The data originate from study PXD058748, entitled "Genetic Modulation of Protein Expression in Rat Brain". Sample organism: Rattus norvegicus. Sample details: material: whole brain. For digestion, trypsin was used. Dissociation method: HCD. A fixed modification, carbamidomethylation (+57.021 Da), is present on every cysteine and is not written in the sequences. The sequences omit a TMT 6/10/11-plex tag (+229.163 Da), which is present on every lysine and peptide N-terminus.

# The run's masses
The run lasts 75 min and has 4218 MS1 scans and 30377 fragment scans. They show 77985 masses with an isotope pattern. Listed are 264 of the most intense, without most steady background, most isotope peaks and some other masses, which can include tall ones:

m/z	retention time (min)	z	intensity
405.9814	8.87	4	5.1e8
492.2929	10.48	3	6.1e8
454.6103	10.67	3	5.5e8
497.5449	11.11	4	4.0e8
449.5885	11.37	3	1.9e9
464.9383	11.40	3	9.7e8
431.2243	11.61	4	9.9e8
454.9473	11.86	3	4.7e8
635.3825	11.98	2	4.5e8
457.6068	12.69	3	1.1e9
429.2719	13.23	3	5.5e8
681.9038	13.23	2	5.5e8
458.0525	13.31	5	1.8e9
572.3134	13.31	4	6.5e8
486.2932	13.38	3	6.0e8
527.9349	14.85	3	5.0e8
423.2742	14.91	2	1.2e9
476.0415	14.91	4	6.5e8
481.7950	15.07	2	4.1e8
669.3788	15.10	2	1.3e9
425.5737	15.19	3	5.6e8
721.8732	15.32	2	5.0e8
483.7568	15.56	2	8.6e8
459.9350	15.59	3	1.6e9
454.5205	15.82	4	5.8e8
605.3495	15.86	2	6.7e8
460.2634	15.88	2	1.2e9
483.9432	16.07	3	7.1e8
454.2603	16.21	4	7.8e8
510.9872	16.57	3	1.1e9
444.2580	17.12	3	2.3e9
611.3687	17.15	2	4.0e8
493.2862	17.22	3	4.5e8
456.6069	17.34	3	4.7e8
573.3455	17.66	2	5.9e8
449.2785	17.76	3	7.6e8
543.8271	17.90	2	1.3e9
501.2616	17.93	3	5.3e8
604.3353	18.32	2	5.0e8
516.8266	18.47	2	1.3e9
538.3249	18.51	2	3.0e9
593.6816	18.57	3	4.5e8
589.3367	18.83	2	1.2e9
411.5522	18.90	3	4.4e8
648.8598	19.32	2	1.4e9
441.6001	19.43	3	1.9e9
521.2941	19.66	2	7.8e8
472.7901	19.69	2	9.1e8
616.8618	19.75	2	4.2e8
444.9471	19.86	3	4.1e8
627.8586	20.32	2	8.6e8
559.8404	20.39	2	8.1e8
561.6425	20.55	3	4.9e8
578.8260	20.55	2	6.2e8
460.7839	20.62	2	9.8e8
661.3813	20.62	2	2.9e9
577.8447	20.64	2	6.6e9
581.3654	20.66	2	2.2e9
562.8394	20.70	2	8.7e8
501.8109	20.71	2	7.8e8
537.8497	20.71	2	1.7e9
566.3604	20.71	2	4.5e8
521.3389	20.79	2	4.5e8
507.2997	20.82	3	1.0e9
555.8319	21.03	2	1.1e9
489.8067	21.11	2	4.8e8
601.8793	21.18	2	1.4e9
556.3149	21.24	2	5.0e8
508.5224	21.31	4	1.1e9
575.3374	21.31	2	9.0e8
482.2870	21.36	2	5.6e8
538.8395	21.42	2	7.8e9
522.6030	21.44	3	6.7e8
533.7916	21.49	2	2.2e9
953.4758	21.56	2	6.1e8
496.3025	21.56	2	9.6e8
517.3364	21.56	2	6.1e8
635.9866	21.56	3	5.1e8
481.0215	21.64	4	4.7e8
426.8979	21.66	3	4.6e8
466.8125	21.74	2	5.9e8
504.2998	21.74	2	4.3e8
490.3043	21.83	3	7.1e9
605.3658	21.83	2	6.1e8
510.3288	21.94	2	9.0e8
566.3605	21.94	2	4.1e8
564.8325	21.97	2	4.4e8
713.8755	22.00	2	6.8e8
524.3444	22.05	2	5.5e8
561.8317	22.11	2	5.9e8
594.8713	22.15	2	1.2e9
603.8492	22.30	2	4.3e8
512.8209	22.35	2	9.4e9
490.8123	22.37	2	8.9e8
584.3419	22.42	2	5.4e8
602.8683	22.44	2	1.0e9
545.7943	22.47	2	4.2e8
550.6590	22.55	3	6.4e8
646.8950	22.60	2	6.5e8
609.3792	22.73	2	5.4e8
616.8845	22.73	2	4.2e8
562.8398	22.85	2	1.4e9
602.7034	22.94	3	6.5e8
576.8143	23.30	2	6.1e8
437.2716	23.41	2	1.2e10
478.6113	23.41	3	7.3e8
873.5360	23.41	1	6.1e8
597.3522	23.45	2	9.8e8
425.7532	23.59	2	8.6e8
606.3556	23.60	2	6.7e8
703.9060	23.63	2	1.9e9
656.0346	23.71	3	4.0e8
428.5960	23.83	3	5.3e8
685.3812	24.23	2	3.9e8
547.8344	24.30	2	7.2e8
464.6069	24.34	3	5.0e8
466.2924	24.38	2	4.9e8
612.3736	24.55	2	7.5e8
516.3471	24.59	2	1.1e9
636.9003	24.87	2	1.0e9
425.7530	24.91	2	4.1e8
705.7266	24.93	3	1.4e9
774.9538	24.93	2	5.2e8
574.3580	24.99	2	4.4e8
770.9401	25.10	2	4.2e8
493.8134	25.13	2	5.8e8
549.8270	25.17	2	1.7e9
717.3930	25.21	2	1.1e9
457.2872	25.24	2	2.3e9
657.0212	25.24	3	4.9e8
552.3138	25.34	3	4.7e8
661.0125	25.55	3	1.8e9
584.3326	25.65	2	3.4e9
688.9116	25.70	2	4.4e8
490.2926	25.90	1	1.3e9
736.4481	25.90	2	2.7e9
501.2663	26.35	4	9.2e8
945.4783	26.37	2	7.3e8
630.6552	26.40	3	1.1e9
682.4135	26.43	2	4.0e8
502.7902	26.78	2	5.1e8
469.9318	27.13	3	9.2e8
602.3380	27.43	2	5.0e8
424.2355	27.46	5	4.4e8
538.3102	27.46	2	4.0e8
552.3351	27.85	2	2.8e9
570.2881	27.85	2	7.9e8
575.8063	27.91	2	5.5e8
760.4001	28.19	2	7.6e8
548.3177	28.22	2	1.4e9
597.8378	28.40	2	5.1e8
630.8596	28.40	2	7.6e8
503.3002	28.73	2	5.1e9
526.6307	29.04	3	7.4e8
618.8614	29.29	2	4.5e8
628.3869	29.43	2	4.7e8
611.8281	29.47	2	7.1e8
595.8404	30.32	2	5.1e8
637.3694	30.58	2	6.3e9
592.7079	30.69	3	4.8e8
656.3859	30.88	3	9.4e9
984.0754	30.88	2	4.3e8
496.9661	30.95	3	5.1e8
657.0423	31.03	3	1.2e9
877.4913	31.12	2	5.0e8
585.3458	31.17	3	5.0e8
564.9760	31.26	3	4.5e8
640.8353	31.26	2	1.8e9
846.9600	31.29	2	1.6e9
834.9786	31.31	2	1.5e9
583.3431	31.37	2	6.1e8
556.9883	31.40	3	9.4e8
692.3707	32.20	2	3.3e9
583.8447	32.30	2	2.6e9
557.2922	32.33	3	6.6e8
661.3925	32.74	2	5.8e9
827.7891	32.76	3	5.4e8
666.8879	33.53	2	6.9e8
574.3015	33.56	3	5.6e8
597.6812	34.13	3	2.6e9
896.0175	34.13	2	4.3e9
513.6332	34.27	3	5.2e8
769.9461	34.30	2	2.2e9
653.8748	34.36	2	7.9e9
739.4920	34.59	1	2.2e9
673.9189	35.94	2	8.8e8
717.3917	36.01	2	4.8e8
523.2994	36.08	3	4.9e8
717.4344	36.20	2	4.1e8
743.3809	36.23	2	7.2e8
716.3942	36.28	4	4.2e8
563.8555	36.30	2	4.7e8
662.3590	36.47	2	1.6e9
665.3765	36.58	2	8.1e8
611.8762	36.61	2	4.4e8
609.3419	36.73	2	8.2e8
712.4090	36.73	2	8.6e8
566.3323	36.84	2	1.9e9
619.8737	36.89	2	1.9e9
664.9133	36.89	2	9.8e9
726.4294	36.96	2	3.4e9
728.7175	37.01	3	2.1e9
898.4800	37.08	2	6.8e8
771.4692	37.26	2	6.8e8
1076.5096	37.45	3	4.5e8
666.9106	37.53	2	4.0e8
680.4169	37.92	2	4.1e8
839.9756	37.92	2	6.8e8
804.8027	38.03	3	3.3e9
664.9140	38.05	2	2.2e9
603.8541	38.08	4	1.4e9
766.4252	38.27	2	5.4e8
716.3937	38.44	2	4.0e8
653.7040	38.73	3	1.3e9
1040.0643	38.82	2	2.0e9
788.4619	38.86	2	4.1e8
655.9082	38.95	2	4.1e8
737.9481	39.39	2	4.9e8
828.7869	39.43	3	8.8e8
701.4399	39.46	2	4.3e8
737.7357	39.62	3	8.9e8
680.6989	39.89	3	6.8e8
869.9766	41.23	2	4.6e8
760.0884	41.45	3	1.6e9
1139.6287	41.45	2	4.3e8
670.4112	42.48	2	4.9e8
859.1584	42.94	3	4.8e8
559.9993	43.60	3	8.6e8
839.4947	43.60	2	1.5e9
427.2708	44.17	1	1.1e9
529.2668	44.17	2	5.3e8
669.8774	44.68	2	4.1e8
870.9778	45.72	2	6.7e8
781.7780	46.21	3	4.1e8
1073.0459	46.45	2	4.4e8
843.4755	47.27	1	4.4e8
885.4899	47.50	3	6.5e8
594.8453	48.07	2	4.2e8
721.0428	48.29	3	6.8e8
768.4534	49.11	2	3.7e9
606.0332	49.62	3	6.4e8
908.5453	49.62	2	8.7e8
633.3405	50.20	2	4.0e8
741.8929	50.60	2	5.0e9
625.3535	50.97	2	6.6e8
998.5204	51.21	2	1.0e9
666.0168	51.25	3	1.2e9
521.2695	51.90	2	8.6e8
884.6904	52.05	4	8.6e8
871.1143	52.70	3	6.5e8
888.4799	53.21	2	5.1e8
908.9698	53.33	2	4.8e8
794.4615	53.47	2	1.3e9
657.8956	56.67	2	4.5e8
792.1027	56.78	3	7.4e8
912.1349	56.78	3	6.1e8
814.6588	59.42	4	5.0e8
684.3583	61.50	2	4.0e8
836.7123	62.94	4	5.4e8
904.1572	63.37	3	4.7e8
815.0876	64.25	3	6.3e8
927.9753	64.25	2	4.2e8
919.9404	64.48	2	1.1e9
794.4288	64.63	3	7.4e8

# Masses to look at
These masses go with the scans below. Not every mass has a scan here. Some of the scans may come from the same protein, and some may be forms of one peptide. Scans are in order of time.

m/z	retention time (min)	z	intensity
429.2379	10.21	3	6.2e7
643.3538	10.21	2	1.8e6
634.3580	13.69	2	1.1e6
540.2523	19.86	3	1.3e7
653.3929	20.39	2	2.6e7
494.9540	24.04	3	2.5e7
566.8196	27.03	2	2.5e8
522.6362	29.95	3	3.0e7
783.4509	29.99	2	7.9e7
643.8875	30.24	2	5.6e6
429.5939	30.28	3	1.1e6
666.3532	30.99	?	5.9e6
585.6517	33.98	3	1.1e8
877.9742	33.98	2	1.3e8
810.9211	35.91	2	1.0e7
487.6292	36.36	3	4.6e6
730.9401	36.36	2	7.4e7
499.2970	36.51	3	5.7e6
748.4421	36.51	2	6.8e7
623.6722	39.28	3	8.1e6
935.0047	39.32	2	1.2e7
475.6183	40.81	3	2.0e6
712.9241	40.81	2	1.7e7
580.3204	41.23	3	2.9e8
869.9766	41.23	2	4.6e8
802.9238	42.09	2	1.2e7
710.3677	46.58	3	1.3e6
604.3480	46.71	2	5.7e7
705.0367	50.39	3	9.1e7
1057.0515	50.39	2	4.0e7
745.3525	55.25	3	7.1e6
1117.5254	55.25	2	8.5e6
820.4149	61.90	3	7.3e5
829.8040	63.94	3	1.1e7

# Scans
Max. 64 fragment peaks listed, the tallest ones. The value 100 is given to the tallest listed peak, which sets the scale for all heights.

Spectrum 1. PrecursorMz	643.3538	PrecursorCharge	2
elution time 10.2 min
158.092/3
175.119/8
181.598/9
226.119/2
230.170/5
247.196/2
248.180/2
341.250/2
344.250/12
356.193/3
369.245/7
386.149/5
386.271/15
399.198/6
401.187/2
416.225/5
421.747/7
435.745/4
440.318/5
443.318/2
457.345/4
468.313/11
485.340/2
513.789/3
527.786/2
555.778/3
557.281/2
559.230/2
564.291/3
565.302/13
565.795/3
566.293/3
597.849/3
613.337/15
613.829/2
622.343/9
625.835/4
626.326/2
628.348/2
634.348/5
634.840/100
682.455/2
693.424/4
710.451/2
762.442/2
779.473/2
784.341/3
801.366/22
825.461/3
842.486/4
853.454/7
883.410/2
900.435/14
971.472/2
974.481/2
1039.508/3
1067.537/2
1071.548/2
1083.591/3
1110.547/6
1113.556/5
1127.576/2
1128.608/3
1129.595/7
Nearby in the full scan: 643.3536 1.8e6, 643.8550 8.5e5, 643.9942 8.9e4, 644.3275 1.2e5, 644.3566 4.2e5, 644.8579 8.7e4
Matched peaks: 634.840 (precursor-NH3++); 801.366 (y7); 386.271 (b1); 900.435 (y8); 468.313 (b2-NH3); 175.119 (y1); 853.454 (b5-NH3); 399.198 (y4-NH3); 416.225 (y4); 230.170 (whole tag); 386.149 (int PQC); 634.348 (precursor-H2O++); 457.345 (a2); 693.424 (b4-NH3); 435.745 (b5++); 158.092 (y1-NH3); 784.341 (y7-NH3); 226.119 (int PQ); 485.340 (b2); 883.410 (y8-NH3); 710.451 (b4); 527.786 (b7++); 682.455 (a4); 559.230 (y5-NH3); 401.187 (y7++)
Sequence: RVPQCPSGR [0.99]
Source protein: Proteasomal ubiquitin receptor ADRM1 (Adrm1, Q9JMB5)

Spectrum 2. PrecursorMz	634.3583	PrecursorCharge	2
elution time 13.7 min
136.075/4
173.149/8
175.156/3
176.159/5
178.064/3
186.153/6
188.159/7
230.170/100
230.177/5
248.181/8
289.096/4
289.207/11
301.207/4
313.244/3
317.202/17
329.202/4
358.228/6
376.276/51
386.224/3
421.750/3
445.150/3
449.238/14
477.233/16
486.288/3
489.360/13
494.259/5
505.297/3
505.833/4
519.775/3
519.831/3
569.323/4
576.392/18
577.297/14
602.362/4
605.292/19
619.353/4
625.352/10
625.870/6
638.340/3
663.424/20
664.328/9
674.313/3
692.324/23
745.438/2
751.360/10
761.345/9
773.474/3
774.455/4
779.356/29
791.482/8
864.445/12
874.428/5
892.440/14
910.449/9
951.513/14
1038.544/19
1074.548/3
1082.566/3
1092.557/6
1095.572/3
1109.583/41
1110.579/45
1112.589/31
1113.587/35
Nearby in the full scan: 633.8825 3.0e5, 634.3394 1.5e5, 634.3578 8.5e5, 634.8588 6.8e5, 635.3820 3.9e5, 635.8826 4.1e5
Matched peaks: 230.170 (whole tag); 376.276 (y1); 779.356 (b5); 692.324 (b4); 663.424 (y4); 605.292 (b3); 576.392 (y3); 317.202 (b1); 477.233 (b2); 449.238 (a2); 577.297 (a3); 951.513 (y6); 892.440 (b6); 489.360 (y2); 864.445 (a6); 289.207 (a1); 625.352 (precursor-H2O++); 751.360 (a5); 761.345 (b5-H2O); 664.328 (a4); 791.482 (y5); 874.428 (b6-H2O); 289.096 (int CQ); 774.455 (y5-NH3); 674.313 (b4-H2O); 773.474 (y5-H2O)
Sequence: SCQSSIK [0.85]; alternatively SCQSSLK [0.10]
I/L variants: identical fragment masses.
Source protein: Radixin (Rdx, Q5PQK5)

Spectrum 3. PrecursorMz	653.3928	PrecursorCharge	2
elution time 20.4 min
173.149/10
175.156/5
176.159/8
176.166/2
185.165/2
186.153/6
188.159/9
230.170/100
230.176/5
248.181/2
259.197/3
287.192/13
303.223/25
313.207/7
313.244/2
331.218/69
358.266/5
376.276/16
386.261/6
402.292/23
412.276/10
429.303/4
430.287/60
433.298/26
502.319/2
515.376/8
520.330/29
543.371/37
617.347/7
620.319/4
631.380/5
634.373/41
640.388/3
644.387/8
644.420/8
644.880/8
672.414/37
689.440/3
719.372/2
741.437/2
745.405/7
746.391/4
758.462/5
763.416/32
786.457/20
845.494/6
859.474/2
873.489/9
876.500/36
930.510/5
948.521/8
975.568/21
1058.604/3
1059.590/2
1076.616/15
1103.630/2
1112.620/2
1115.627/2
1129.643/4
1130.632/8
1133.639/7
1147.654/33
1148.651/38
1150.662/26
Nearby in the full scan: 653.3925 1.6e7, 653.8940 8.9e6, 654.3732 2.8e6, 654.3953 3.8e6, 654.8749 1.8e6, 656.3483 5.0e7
Matched peaks: 230.170 (whole tag); 331.218 (b1); 430.287 (b2); 634.373 (y4); 543.371 (b3); 672.414 (b4); 876.500 (y6); 763.416 (y5); 520.330 (y3); 433.298 (y2); 303.223 (a1); 402.292 (a2); 975.568 (y7); 786.457 (b5); 376.276 (y1); 412.276 (b2-H2O); 873.489 (b6); 515.376 (a3); 644.420 (a4); 644.387 (precursor-H2O++); 644.880 (precursor-NH3++); 617.347 (y4-NH3); 745.405 (y5-H2O); 845.494 (a6); 930.510 (b7); 358.266 (y1-H2O); 758.462 (a5); 746.391 (y5-NH3); 859.474 (y6-NH3); 502.319 (y3-H2O)
Sequence: TVLENSGK [0.99]
Source protein: Glycerophosphocholine phosphodiesterase GPCPD1 (Gpcpd1, Q80VJ4)

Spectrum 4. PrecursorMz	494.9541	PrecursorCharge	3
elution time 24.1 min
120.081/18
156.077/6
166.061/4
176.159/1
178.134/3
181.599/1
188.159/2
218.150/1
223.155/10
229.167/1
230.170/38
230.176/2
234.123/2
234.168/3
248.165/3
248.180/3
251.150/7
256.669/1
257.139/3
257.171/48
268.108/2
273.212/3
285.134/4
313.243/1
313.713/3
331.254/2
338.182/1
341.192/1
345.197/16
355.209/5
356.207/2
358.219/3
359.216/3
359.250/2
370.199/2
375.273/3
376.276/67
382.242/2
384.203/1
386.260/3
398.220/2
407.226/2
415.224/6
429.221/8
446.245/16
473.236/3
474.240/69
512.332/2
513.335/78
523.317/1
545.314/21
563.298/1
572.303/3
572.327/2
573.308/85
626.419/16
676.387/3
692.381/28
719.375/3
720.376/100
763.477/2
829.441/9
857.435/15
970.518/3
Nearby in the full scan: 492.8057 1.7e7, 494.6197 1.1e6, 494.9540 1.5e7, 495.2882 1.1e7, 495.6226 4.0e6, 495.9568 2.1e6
Matched peaks: 720.376 (b4); 573.308 (b3); 513.335 (y2); 474.240 (b2); 376.276 (y1); 257.171 (y2++); 230.170 (whole tag); 692.381 (a4); 545.314 (a3); 120.081 (immonium F); 345.197 (b1); 446.245 (a2); 626.419 (y3); 857.435 (b5); 223.155 (int HI-CO); 829.441 (a5); 429.221 (b5++); 251.150 (int HI); 285.134 (int FH); 313.713 (y3++); 257.139 (int FH-CO); 970.518 (b6); 382.242 (y4++); 763.477 (y4); 398.220 (int FHI); 359.250 (y1-NH3); 384.203 (int VFH)
Sequence: DEVFHIHK [0.99]
Source protein: Nck-associated protein 1 (Nckap1, P55161)

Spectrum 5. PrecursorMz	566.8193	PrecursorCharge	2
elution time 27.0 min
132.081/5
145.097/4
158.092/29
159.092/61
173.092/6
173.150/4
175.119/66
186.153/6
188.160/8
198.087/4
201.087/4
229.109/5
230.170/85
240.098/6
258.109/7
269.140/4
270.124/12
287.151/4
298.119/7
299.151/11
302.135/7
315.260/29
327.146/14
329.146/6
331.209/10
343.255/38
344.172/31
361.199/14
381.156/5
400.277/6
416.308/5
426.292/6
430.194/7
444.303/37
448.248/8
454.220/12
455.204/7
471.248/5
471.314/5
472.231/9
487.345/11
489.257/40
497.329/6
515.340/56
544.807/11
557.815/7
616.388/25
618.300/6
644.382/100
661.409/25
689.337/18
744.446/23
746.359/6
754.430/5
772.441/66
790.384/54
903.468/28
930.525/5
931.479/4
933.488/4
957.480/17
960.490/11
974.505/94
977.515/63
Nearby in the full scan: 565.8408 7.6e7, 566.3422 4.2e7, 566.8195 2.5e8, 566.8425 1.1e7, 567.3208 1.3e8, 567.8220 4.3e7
Matched peaks: 644.382 (b4); 230.170 (whole tag); 175.119 (y1); 772.441 (b5); 159.092 (immonium W); 515.340 (b3); 790.384 (y6); 489.257 (y3); 343.255 (b1); 444.303 (b2); 344.172 (y2-NH3); 158.092 (y1-NH3); 315.260 (a1); 616.388 (a4); 744.446 (a5); 689.337 (y5); 361.199 (y2); 487.345 (a3); 472.231 (y3-NH3); 302.135 (int TAE); 258.109 (int EQ); 557.815 (precursor-H2O++); 430.194 (int TAEQ); 240.098 (int EQ-H2O); 173.092 (int TA); 618.300 (y4); 497.329 (b3-H2O); 329.146 (int AEQ); 426.292 (b2-H2O); 471.248 (y3-H2O); 754.430 (b5-H2O); 416.308 (a2); 201.087 (int AE); 145.097 (int TA-CO)
Sequence: LTAEQWR [0.99]
Source protein: Ig lambda-2 chain C region (P20767)

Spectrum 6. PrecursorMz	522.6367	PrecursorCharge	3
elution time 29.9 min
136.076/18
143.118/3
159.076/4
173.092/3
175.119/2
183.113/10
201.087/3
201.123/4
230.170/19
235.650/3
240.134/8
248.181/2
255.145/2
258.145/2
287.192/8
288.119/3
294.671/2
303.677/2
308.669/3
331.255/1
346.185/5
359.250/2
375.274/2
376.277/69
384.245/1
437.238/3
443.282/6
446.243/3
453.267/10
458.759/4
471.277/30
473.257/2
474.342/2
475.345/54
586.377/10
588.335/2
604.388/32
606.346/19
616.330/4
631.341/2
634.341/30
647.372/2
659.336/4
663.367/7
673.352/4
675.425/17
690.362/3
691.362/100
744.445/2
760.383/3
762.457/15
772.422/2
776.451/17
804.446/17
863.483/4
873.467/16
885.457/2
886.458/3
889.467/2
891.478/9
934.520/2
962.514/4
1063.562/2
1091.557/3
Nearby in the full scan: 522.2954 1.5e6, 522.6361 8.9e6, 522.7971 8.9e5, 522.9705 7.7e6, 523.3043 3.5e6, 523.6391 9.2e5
Matched peaks: 691.362 (b5); 376.277 (y1); 475.345 (y2); 604.388 (y3); 634.341 (b4); 471.277 (b3); 230.170 (whole tag); 606.346 (a4); 136.076 (immonium Y); 776.451 (a6); 675.425 (y4); 804.446 (b6); 873.467 (b7-H2O); 762.457 (y5); 183.113 (int LS-H2O); 586.377 (y3-H2O); 453.267 (b3-H2O); 891.478 (b7); 240.134 (int GLS-H2O); 287.192 (b1); 663.367 (a5); 443.282 (a3); 159.076 (int SA); 616.330 (b4-H2O); 962.514 (b8); 201.123 (int LS); 863.483 (a7); 673.352 (b5-H2O); 201.087 (int AE); 173.092 (int AE-CO); 1091.557 (b9); 288.119 (int SAE); 744.445 (y5-H2O); 934.520 (a8); 258.145 (int GLS); 1063.562 (a9); 359.250 (y1-NH3); 384.245 (b2)
Sequence: GPSYGLSAEVK [0.99]
Source protein: Calponin-3 (Cnn3, P37397)

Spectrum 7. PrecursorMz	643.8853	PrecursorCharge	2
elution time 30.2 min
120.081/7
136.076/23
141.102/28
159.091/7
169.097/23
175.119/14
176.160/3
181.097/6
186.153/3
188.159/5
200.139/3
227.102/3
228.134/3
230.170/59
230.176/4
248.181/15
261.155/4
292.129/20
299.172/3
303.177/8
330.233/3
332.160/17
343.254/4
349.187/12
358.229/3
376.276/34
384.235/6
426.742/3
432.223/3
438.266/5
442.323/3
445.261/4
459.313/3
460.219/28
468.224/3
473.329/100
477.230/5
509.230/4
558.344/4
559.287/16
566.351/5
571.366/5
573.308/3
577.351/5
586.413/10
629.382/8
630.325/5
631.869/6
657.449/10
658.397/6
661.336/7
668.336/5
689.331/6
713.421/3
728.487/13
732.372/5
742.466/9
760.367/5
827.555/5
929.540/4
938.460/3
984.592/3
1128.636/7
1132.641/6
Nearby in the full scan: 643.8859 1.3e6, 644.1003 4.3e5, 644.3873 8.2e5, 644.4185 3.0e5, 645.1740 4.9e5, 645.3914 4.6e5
Matched peaks: 230.170 (whole tag); 175.119 (y1); 742.466 (b5); 303.177 (y2); 629.382 (b4); 929.540 (y8); 445.261 (b2); 558.344 (b3); 432.223 (y3); 358.229 (b1); 984.592 (b7); 330.233 (a1)
Sequence: QSLALIEQR [0.90]
Source protein: Sodium channel protein type 9 subunit alpha (Scn9a, O08562)

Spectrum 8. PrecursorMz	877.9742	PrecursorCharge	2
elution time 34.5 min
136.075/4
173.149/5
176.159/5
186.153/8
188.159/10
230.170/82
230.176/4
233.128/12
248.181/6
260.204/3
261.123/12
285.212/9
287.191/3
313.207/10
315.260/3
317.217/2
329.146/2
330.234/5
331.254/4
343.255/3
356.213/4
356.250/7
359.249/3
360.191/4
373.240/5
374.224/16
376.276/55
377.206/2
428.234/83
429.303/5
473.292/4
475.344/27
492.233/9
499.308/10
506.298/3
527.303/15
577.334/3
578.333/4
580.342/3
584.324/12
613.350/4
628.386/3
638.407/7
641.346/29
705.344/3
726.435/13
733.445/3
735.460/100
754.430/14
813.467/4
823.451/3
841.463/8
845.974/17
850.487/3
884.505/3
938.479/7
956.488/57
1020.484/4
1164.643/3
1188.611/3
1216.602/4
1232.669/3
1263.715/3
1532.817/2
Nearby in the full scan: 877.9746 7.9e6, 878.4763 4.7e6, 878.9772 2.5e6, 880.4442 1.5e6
Matched peaks: 735.460 (y4); 428.234 (b2-CH4SO); 230.170 (whole tag); 956.488 (b8-CH4SO); 376.276 (y1); 641.346 (b5-CH4SO); 475.344 (y2); 845.974 (precursor-CH4SO++); 527.303 (b3-CH4SO); 754.430 (b6-CH4SO); 584.324 (b4-CH4SO); 492.233 (b2); 841.463 (b7-CH4SO); 638.407 (y3); 1020.484 (b8); 1216.602 (b10-CH4SO); 136.075 (immonium Y); 360.191 (int PYV); 850.487 (y5); 1263.715 (y10); 1164.643 (y9); 359.249 (y1-NH3); 705.344 (b5); 329.146 (int DVGG); 377.206 (b1)
Sequence: M(ox)DVGGLSDPYVK [0.99]
Source protein: Synaptotagmin-2 (Syt2, P29101) (or a close relative)

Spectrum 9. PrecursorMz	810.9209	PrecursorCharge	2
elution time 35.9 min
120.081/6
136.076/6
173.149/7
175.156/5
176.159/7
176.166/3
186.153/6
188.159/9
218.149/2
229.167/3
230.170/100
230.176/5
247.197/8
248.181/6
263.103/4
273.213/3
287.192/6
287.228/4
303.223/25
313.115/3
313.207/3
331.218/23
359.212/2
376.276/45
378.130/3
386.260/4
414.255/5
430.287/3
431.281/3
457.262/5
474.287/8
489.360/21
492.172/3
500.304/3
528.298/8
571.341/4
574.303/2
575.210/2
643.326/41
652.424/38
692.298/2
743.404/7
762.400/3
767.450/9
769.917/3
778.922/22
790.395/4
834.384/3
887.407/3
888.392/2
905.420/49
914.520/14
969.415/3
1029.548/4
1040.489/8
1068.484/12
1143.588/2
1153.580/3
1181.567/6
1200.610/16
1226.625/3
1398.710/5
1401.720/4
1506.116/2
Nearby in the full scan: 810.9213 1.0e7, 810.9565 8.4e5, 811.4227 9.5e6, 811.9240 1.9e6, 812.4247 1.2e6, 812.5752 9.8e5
Matched peaks: 230.170 (whole tag); 905.420 (b6-CH4SO); 376.276 (y1); 643.326 (b4-CH4SO); 652.424 (y3); 303.223 (a1); 331.218 (b1); 778.922 (precursor-CH4SO++); 489.360 (y2); 914.520 (y5); 1068.484 (b7-CH4SO); 767.450 (y4); 528.298 (b3-CH4SO); 1181.567 (b8-CH4SO); 136.076 (immonium Y); 120.081 (immonium F); 414.255 (b2-CH4SO); 790.395 (b5-CH4SO); 1029.548 (y6); 1226.625 (y8-CH4SO); 969.415 (b6); 492.172 (int NDFD); 378.130 (int DFD); 1143.588 (y7)
Sequence: TM(ox)NDFDYLK [0.99]
Source protein: RAC-beta serine/threonine-protein kinase (Akt2, P47197) (or a close relative)

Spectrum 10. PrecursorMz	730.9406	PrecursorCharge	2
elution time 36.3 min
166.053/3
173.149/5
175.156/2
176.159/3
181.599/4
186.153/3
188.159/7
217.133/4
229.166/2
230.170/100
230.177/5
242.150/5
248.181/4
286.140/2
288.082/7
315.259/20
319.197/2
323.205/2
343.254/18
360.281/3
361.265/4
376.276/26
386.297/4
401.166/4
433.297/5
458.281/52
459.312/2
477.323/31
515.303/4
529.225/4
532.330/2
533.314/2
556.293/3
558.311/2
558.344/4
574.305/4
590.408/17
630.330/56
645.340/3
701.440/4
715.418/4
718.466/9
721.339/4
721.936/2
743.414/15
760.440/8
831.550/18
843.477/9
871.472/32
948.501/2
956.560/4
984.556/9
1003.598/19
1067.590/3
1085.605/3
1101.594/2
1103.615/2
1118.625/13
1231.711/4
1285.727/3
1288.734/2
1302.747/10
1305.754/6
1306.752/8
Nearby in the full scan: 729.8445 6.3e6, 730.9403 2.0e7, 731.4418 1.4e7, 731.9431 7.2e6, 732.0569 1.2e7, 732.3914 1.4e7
Matched peaks: 230.170 (whole tag); 871.472 (b6); 477.323 (y2); 376.276 (y1); 315.259 (a1); 343.254 (b1); 590.408 (y3); 743.414 (b5); 1118.625 (y8); 984.556 (b7); 843.477 (a6); 718.466 (y4); 715.418 (a5); 401.166 (int VGDE); 701.440 (y4-NH3); 956.560 (a7); 1085.605 (b8); 1067.590 (b8-H2O); 721.936 (precursor-H2O++); 1101.594 (y8-NH3); 459.312 (y2-H2O)
Sequence: IVGDEQLTK [0.95]
Source protein: Ataxin-10 (Atxn10, Q9ER24)

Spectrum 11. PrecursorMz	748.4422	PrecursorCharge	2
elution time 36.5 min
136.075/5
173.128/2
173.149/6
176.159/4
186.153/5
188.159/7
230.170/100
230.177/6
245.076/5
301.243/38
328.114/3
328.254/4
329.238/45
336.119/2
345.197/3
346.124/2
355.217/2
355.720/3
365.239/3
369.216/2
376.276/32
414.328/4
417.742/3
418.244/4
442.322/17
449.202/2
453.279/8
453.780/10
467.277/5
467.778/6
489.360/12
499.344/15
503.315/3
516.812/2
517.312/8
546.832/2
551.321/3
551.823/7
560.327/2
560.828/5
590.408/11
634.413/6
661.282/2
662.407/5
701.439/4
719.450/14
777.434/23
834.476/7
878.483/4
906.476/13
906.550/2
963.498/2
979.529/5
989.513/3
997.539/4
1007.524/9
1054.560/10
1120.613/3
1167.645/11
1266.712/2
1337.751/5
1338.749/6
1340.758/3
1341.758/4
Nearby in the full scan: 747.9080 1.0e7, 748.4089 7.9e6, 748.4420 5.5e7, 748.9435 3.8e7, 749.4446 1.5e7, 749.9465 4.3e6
Matched peaks: 230.170 (whole tag); 329.238 (b1); 301.243 (a1); 376.276 (y1); 777.434 (b5); 442.322 (b2); 499.344 (b3); 719.450 (y4); 906.476 (b6); 489.360 (y2); 1167.645 (y8); 590.408 (y3); 1054.560 (y7); 1007.524 (b7); 834.476 (y5); 634.413 (a4); 662.407 (b4); 136.075 (immonium Y); 979.529 (y6-H2O); 245.076 (int DE); 878.483 (a6); 701.439 (y4-H2O); 414.328 (a2); 997.539 (y6); 989.513 (b7-H2O); 417.742 (y5++); 1120.613 (b8); 328.114 (int DET-H2O); 336.119 (int GYD); 449.202 (int LGYD); 346.124 (int DET)
Sequence: VLGYDETIK [0.99]
Source protein: Paralemmin A kinase anchor protein (Pakap, A0A8I6A5A3)

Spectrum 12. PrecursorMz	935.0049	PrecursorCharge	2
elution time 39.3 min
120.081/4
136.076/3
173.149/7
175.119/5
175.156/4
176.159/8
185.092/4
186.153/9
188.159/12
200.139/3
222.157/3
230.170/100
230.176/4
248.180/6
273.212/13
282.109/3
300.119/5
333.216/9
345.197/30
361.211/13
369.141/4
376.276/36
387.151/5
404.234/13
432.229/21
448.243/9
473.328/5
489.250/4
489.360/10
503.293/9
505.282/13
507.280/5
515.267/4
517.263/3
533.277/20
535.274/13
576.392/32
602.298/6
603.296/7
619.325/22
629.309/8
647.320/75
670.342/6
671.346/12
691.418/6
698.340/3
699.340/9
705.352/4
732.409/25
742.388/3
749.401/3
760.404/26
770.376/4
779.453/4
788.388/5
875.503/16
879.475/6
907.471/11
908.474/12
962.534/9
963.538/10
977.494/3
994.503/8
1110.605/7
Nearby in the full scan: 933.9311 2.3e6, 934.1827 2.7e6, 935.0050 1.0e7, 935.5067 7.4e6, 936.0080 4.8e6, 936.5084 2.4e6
Matched peaks: 230.170 (whole tag); 647.320 (b4); 376.276 (y1); 576.392 (y3); 345.197 (b1); 760.404 (b5); 732.409 (a5); 619.325 (a4); 432.229 (b2); 533.277 (b3); 875.503 (y6); 404.234 (a2); 505.282 (a3); 908.474 (b6 isotope); 907.471 (b6); 489.360 (y2); 963.538 (y7 isotope); 962.534 (y7); 629.309 (b4-H2O); 994.503 (b7); 879.475 (a6); 691.418 (y4); 300.119 (int PSD); 387.151 (int SPSD); 515.267 (b3-H2O); 120.081 (immonium F); 185.092 (int SP); 742.388 (b5-H2O); 282.109 (int PSD-H2O)
Sequence: DSTNIFSPSDSLK [0.99]
Source protein: Ataxin-10 (Atxn10, Q9ER24)

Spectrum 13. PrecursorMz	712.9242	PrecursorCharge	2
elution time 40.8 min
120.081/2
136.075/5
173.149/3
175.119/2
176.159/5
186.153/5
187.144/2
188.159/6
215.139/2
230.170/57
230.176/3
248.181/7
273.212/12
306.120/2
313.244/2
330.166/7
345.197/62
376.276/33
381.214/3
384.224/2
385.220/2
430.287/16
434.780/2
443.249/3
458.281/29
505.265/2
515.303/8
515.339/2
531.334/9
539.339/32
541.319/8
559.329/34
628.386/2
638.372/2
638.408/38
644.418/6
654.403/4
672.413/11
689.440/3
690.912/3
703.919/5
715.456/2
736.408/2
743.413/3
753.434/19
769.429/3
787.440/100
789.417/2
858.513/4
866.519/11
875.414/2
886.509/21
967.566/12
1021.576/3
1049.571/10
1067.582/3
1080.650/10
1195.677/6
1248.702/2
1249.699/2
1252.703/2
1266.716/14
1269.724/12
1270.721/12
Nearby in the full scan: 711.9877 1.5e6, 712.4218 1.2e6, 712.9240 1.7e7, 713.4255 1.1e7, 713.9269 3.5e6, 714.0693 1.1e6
Matched peaks: 787.440 (b5); 345.197 (b1); 230.170 (whole tag); 638.408 (y3); 559.329 (b3); 376.276 (y1); 539.339 (y2); 458.281 (b2); 886.509 (b6); 753.434 (y4); 430.287 (a2); 967.566 (y6); 672.413 (b4); 866.519 (y5); 1049.571 (b7); 1080.650 (y7); 531.334 (a3); 541.319 (b3-H2O); 330.166 (int TLD); 644.418 (a4); 703.919 (precursor-H2O++); 136.075 (immonium Y); 858.513 (a6); 654.403 (b4-H2O); 1021.576 (a7); 769.429 (b5-H2O); 443.249 (int LTLD); 215.139 (int LT); 187.144 (int LT-CO); 736.408 (y4-NH3)
Sequence: DLTLDVYK [0.99]
Source protein: ATP-binding cassette, subfamily A (ABC1), member 8a (Abca8a, D3ZCF8)

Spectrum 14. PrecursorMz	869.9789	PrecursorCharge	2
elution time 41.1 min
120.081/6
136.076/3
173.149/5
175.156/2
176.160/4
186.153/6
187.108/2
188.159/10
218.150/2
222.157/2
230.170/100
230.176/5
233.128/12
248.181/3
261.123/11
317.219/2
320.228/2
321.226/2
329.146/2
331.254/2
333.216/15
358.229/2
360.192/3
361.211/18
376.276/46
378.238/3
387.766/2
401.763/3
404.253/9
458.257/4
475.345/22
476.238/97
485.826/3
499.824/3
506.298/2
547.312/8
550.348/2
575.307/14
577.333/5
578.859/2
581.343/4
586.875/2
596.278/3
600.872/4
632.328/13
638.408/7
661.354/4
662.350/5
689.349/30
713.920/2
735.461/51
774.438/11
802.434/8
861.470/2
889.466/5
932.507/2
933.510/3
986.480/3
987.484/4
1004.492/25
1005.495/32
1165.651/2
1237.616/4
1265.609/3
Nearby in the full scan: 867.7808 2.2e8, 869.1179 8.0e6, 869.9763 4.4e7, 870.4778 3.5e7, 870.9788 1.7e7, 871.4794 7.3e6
Relative to scan 8, the neutral mass is about 15.99 Da lighter. Recurring here: that scan's y1, y2, y3 and y4. Moved by the same mass: that scan's b1 to 361.211, b2 to 476.238, b5 to 689.349, b8 to 1004.492.
Matched peaks: 230.170 (whole tag); 476.238 (b2); 735.461 (y4); 376.276 (y1); 689.349 (b5); 1004.492 (b8); 475.345 (y2); 361.211 (b1); 333.216 (a1); 575.307 (b3); 632.328 (b4); 233.128 (int PY-CO); 261.123 (int PY); 774.438 (a6); 802.434 (b6); 547.312 (a3); 638.408 (y3); 889.466 (b7); 661.354 (a5); 986.480 (b8-H2O); 136.076 (immonium Y); 360.192 (int PYV); 861.470 (precursor-NH3++); 329.146 (int DVGG)
Sequence: MDVGGLSDPYVK [0.99]
Source protein: Synaptotagmin-2 (Syt2, P29101) (or a close relative)

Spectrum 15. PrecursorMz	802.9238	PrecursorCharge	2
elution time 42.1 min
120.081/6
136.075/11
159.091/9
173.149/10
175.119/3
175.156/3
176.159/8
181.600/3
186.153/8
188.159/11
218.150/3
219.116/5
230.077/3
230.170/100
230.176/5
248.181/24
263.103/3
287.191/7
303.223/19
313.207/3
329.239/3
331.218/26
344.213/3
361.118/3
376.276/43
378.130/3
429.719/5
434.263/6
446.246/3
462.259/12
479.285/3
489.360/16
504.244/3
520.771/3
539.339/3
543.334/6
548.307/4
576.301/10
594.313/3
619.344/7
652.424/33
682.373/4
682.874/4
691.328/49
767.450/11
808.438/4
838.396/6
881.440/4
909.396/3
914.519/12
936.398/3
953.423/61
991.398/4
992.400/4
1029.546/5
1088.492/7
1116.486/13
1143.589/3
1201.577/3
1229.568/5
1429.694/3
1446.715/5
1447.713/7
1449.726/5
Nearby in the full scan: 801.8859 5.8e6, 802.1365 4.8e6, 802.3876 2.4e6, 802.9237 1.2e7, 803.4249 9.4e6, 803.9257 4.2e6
Relative to scan 9, the neutral mass is about 15.99 Da lighter. Shared peaks include scan 9's b1, y1, y2, y3, y4, y5, y6 and y7. Shifted by that mass: that scan's b6 to 953.423.
Matched peaks: 230.170 (whole tag); 953.423 (b6); 691.328 (b4); 376.276 (y1); 652.424 (y3); 331.218 (b1); 303.223 (a1); 489.360 (y2); 1116.486 (b7); 914.519 (y5); 462.259 (b2); 136.075 (immonium Y); 767.450 (y4); 576.301 (b3); 1088.492 (a7); 120.081 (immonium F); 434.263 (a2); 838.396 (b5); 1229.568 (b8); 1029.546 (y6); 548.307 (a3); 1143.589 (y7); 936.398 (b6-NH3); 361.118 (int MND); 263.103 (int DF); 1201.577 (a8); 378.130 (int DFD); 230.077 (int ND)
Sequence: TMNDFDYLK [0.99]
Source protein: RAC-beta serine/threonine-protein kinase (Akt2, P47197) (or a close relative)

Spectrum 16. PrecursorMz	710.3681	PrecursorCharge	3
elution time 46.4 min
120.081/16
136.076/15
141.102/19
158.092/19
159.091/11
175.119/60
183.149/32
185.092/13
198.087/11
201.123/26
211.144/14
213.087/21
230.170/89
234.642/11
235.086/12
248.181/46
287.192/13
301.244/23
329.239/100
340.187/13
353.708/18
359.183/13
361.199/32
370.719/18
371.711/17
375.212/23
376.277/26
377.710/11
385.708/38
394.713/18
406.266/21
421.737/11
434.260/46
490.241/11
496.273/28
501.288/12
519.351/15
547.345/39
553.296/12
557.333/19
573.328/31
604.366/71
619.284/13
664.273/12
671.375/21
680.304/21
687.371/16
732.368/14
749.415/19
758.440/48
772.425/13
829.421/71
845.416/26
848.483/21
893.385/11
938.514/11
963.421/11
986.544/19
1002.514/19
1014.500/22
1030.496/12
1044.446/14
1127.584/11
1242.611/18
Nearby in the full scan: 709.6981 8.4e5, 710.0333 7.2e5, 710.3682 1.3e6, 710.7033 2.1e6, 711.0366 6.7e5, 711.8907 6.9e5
Matched peaks: 329.239 (b1); 230.170 (whole tag); 829.421 (y6); 175.119 (y1); 361.199 (y2); 573.328 (b3); 301.244 (a1); 1014.500 (y8); 1002.514 (b7); 158.092 (y1-NH3); 1242.611 (y10); 687.371 (b4); 732.368 (y5); 619.284 (y4); 340.187 (int PIE); 490.241 (y3); 938.514 (b7-CH4SO); 159.091 (immonium W); 1127.584 (y9)
Sequence: VPM(ox)NTVDLGQPIEEWR [0.99]
Source protein: Synaptotagmin-2 (Syt2, P29101)

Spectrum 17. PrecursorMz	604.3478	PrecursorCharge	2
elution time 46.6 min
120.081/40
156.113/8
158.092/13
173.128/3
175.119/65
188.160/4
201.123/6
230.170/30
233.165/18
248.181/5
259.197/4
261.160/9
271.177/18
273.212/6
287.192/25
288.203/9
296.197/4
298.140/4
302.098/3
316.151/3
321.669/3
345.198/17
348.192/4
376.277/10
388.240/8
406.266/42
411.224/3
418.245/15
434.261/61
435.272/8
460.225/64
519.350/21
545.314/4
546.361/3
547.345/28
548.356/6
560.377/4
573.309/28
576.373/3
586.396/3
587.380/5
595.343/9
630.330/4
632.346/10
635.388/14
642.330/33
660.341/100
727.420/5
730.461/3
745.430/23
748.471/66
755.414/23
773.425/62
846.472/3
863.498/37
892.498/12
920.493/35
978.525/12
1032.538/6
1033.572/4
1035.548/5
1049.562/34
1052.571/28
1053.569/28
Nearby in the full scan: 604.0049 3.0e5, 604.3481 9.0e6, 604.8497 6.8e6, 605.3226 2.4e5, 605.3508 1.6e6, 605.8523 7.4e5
Matched peaks: 660.341 (b4); 748.471 (y6); 175.119 (y1); 460.225 (b2); 773.425 (b5); 120.081 (immonium F); 863.498 (y7); 920.493 (b6); 642.330 (b4-H2O); 230.170 (whole tag); 573.309 (b3); 745.430 (a5); 755.414 (b5-H2O); 271.177 (y2-NH3); 233.165 (int IF-CO); 345.198 (b1); 418.245 (y3-NH3); 635.388 (y5); 158.092 (y1-NH3); 892.498 (a6); 632.346 (a4); 261.160 (int IF); 288.203 (y2); 595.343 (precursor-H2O++); 435.272 (y3); 548.356 (y4); 201.123 (int IS); 348.192 (int SIF); 298.140 (int DIS-H2O); 1033.572 (b7); 545.314 (a3); 730.461 (y6-H2O); 316.151 (int DIS); 173.128 (int IS-CO); 846.472 (y7-NH3)
Sequence: DDISIFLR [0.99]
Source protein: Ataxin-10 (Atxn10, Q9ER24)

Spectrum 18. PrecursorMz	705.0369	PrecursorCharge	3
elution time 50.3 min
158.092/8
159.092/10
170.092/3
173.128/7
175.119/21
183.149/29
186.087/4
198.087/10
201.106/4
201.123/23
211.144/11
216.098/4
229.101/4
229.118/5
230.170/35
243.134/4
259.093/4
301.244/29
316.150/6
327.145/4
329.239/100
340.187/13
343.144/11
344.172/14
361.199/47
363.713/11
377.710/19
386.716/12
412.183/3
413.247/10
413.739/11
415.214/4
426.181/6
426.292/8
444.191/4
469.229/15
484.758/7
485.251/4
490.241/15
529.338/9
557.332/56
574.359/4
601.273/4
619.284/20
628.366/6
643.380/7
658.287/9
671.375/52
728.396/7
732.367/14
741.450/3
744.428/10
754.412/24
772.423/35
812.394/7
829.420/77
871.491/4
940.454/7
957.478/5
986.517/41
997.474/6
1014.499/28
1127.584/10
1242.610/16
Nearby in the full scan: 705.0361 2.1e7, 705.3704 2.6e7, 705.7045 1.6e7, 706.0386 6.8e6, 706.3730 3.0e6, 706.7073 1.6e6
Compared with scan 16, the neutral mass is about 15.99 Da lighter. Recurring here: that scan's y2, y3, y4, y5, y6, y8, y9 and y10. Moved by the same mass: scan 16's b3 to 557.332, b4 to 671.375, b7 to 986.517.
Matched peaks: 329.239 (b1); 829.420 (y6); 557.332 (b3); 671.375 (b4); 361.199 (y2); 986.517 (b7); 772.423 (b5); 230.170 (whole tag); 301.244 (a1); 183.149 (int PI-CO); 1014.499 (y8); 754.412 (b5-H2O); 201.123 (int TV); 175.119 (y1); 619.284 (y4); 1242.610 (y10); 490.241 (y3); 469.229 (int PIEE); 732.367 (y5); 344.172 (y2-NH3); 340.187 (int PIE); 343.144 (int PMN); 211.144 (int PI); 744.428 (a5); 1127.584 (y9); 198.087 (int NT-H2O); 159.092 (immonium W); 529.338 (a3); 658.287 (int PMNTVD); 426.292 (b2); 158.092 (y1-NH3); 940.454 (y7-NH3); 812.394 (y6-NH3); 643.380 (a4); 173.128 (int TV-CO); 316.150 (int TVD); 997.474 (y8-NH3); 229.118 (int DL); 957.478 (y7); 201.106 (int PM-CO); 871.491 (b6); 444.191 (int PMNT); 243.134 (int IE); 415.214 (y6++); 259.093 (int EE); 229.101 (int PM); 216.098 (int NT); 601.273 (y4-H2O); 186.087 (int GQ)
Sequence: VPMNTVDLGQPIEEWR [0.99]
Source protein: Synaptotagmin-2 (Syt2, P29101)

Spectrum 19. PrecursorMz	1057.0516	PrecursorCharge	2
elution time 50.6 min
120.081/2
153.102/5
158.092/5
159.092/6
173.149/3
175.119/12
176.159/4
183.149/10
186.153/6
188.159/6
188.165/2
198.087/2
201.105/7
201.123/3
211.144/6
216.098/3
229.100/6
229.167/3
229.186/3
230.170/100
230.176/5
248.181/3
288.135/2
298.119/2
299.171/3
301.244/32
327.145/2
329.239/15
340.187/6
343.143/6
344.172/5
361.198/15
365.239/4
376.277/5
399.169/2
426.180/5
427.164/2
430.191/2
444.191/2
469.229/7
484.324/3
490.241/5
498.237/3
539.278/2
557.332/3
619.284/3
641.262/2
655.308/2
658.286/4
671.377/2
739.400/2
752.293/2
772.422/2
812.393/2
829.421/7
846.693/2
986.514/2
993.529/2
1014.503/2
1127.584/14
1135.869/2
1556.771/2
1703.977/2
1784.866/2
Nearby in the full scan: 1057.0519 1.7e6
Same neutral mass as scan 18, at another charge and at about the same time. Recurring here: that scan's b7, y1, y2, y3, y4, y6, y8 and y9.
Matched peaks: 230.170 (whole tag); 301.244 (a1); 329.239 (b1); 361.198 (y2); 1127.584 (y9); 175.119 (y1); 829.421 (y6); 469.229 (int PIEE); 343.143 (int PMN); 340.187 (int PIE); 159.092 (immonium W); 490.241 (y3); 344.172 (y2-NH3); 158.092 (y1-NH3); 658.286 (int PMNTVD); 619.284 (y4); 299.171 (int LGQ); 557.332 (b3); 1014.503 (y8); 444.191 (int PMNT); 986.514 (b7); 812.393 (y6-NH3); 671.377 (b4); 430.191 (int NTVD); 772.422 (b5); 1784.866 (y15); 655.308 (int PIEEW); 1556.771 (y13)
Sequence: VPMNTVDLGQPIEEWR [0.99]
Source protein: Synaptotagmin-2 (Syt2, P29101)

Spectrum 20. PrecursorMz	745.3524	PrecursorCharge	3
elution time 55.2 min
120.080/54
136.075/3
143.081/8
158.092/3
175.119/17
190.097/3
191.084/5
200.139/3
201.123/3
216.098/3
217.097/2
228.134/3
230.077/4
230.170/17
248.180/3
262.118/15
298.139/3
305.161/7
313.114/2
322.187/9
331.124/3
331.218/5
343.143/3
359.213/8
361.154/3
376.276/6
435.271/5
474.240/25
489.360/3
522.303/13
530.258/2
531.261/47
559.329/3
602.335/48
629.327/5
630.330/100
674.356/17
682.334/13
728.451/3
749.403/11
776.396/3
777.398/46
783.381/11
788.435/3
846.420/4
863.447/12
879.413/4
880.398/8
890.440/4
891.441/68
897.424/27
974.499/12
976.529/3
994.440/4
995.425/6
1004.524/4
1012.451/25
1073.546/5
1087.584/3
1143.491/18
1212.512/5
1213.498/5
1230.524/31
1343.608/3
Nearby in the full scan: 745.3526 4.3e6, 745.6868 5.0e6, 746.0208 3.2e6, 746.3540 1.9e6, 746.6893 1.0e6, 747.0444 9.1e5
Matched peaks: 630.330 (b4); 891.441 (b6); 120.080 (immonium F); 602.335 (a4); 531.261 (b3); 777.398 (b5); 1230.524 (y10); 897.424 (y7); 474.240 (b2); 1012.451 (y8); 1143.491 (y9); 230.170 (whole tag); 175.119 (y1); 262.118 (int FN); 682.334 (y5); 522.303 (y4); 863.447 (a6); 783.381 (y6); 749.403 (a5); 322.187 (y2); 880.398 (y7-NH3); 359.213 (b1); 305.161 (y2-NH3); 995.425 (y8-NH3); 1213.498 (y10-NH3); 331.218 (a1); 435.271 (y3); 1073.546 (b8-H2O); 1212.512 (y10-H2O); 1004.524 (b7); 879.413 (y7-H2O); 230.077 (int DN); 994.440 (y8-H2O); 200.139 (int NI-CO); 331.124 (int DNT); 158.092 (y1-NH3); 201.123 (int IS); 343.143 (int CSL-H2O); 361.154 (int CSL); 216.098 (int NT); 228.134 (int NI); 1343.608 (y11); 976.529 (a7); 313.114 (int DNT-H2O)
Sequence: EDGVFNISMDNTCSLFR [0.99]
Source protein: GMP synthase [glutamine-hydrolyzing] (Gmps, Q4V7C6)

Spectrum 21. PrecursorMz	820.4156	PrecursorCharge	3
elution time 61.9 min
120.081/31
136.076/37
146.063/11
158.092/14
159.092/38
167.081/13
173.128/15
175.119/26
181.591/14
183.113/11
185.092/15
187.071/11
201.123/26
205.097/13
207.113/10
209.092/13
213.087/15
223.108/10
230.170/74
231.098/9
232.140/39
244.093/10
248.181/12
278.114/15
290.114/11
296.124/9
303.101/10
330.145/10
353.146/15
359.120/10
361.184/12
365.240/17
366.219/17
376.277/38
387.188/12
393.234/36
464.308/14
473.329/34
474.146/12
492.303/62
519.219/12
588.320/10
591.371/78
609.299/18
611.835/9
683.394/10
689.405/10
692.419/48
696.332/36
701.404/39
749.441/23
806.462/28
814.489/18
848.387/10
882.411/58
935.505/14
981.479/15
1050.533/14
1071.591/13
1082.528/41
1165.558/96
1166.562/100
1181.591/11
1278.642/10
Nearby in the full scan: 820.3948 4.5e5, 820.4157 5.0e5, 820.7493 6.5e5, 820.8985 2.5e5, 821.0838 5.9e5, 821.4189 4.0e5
Matched peaks: 1166.562 (b9 isotope); 1165.558 (b9); 591.371 (b3); 230.170 (whole tag); 492.303 (b2); 882.411 (y7); 692.419 (b4); 1082.528 (y9); 232.140 (y2); 159.092 (immonium W); 136.076 (immonium Y); 393.234 (b1); 696.332 (y6); 120.081 (immonium F); 806.462 (b6); 175.119 (y1); 201.123 (int VT); 749.441 (b5); 609.299 (y5); 365.240 (a1); 981.479 (y8); 213.087 (int TE-H2O); 173.128 (int VT-CO); 464.308 (a2); 1050.533 (b8); 158.092 (y1-NH3); 935.505 (b7); 361.184 (y3); 183.113 (int VT-H2O); 187.071 (int GE); 1181.591 (y10); 244.093 (int GGE); 1278.642 (b10); 359.120 (int GGED); 223.108 (y4-NH3++); 231.098 (int TE)
Sequence: YVVTGGEDDLVTVWSFTEGR [0.99]
Source protein: DM1 locus, WD repeat containing (Dmwd, F1M3D2)

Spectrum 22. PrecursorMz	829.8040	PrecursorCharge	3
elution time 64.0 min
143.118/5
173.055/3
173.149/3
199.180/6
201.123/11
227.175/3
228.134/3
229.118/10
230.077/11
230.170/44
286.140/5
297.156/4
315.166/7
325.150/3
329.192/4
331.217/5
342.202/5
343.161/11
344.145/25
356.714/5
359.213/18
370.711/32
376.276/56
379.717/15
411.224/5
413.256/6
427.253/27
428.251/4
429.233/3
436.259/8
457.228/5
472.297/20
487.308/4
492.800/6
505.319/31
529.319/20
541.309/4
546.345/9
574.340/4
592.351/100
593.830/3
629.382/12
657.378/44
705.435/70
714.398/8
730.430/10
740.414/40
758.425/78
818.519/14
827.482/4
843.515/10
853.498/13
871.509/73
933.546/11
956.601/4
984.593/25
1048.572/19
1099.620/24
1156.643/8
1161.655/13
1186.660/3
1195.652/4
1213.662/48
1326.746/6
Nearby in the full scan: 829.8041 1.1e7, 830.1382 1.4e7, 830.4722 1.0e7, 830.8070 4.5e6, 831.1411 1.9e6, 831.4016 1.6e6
Matched peaks: 592.351 (y3); 758.425 (b5); 871.509 (b6); 705.435 (y4); 376.276 (y1); 1213.662 (b10); 657.378 (b4); 230.170 (whole tag); 740.414 (b5-H2O); 505.319 (y2); 984.593 (b7); 344.145 (int LDD); 1099.620 (b8); 472.297 (b2); 529.319 (b3); 1048.572 (y7); 359.213 (b1); 818.519 (y5); 853.498 (b6-H2O); 1161.655 (y8); 629.382 (a4); 230.077 (int DGG); 343.161 (int IDGG); 933.546 (y6); 201.123 (int IS); 730.430 (a5); 843.515 (a6); 229.118 (int ID); 1156.643 (b9); 1326.746 (b11); 199.180 (int LI-CO); 457.228 (int ILDD); 331.217 (a1); 286.140 (int IDG); 342.202 (int LID); 574.340 (y3-H2O); 956.601 (a7); 487.308 (y2-H2O); 1195.652 (b10-H2O); 228.134 (int GGI); 429.233 (int DIIS); 227.175 (int LI); 173.055 (int DG)
Sequence: ELGQTLIDGGILDDIISEK [0.99]
Source protein: Utrophin (Utrn, G3V7L1)

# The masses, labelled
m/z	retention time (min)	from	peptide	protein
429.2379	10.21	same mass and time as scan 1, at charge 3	RVPQCPSGR	Adrm1
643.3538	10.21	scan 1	RVPQCPSGR	Adrm1
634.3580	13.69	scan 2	SCQSSIK	Rdx
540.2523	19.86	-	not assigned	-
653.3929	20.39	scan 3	TVLENSGK	Gpcpd1
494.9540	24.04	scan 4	DEVFHIHK	Nckap1
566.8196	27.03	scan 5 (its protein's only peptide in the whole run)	LTAEQWR	Ig lambda-2 chain C region (P20767) (rests on one peptide)
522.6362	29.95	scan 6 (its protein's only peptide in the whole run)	GPSYGLSAEVK	Cnn3 (rests on one peptide)
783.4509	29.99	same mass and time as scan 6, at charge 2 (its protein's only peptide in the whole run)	GPSYGLSAEVK	Cnn3 (rests on one peptide)
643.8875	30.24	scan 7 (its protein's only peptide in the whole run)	QSLALIEQR	Scn9a (rests on one peptide)
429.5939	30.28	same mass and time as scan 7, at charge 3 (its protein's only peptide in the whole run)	QSLALIEQR	Scn9a (rests on one peptide)
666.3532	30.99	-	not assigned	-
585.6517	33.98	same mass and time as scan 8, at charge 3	M(ox)DVGGLSDPYVK	Syt2 (or a close relative)
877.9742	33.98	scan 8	M(ox)DVGGLSDPYVK	Syt2 (or a close relative)
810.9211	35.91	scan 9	TM(ox)NDFDYLK	Akt2 (or a close relative)
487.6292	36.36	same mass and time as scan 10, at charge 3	IVGDEQLTK	Atxn10
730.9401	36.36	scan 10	IVGDEQLTK	Atxn10
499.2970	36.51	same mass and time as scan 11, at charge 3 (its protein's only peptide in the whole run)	VLGYDETIK	Pakap (rests on one peptide)
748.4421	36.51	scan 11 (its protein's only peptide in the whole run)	VLGYDETIK	Pakap (rests on one peptide)
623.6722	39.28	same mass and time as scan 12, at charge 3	DSTNIFSPSDSLK	Atxn10
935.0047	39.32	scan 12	DSTNIFSPSDSLK	Atxn10
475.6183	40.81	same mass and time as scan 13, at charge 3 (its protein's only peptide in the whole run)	DLTLDVYK	Abca8a (rests on one peptide)
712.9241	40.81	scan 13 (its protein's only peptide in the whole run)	DLTLDVYK	Abca8a (rests on one peptide)
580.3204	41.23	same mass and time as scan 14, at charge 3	MDVGGLSDPYVK	Syt2 (or a close relative)
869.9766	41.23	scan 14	MDVGGLSDPYVK	Syt2 (or a close relative)
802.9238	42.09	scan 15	TMNDFDYLK	Akt2 (or a close relative)
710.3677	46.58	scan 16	VPM(ox)NTVDLGQPIEEWR	Syt2
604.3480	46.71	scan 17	DDISIFLR	Atxn10
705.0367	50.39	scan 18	VPMNTVDLGQPIEEWR	Syt2
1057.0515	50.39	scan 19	VPMNTVDLGQPIEEWR	Syt2
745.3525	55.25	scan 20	EDGVFNISMDNTCSLFR	Gmps
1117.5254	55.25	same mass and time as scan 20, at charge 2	EDGVFNISMDNTCSLFR	Gmps
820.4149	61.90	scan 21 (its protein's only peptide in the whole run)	YVVTGGEDDLVTVWSFTEGR	Dmwd (rests on one peptide)
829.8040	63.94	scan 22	ELGQTLIDGGILDDIISEK	Utrn

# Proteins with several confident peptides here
- Scans 8, 14, 16, 18 and 19: 2 peptides of Synaptotagmin-2 (Syt2, P29101). These scans cover residues 246-261 and 303-314 of its 422 residues. 1 of the peptides could also come from a close relative.
- Scans 10, 12 and 17: 3 peptides of Ataxin-10 (Atxn10, Q9ER24). These scans cover residues 254-270 and 346-358 of its 475 residues.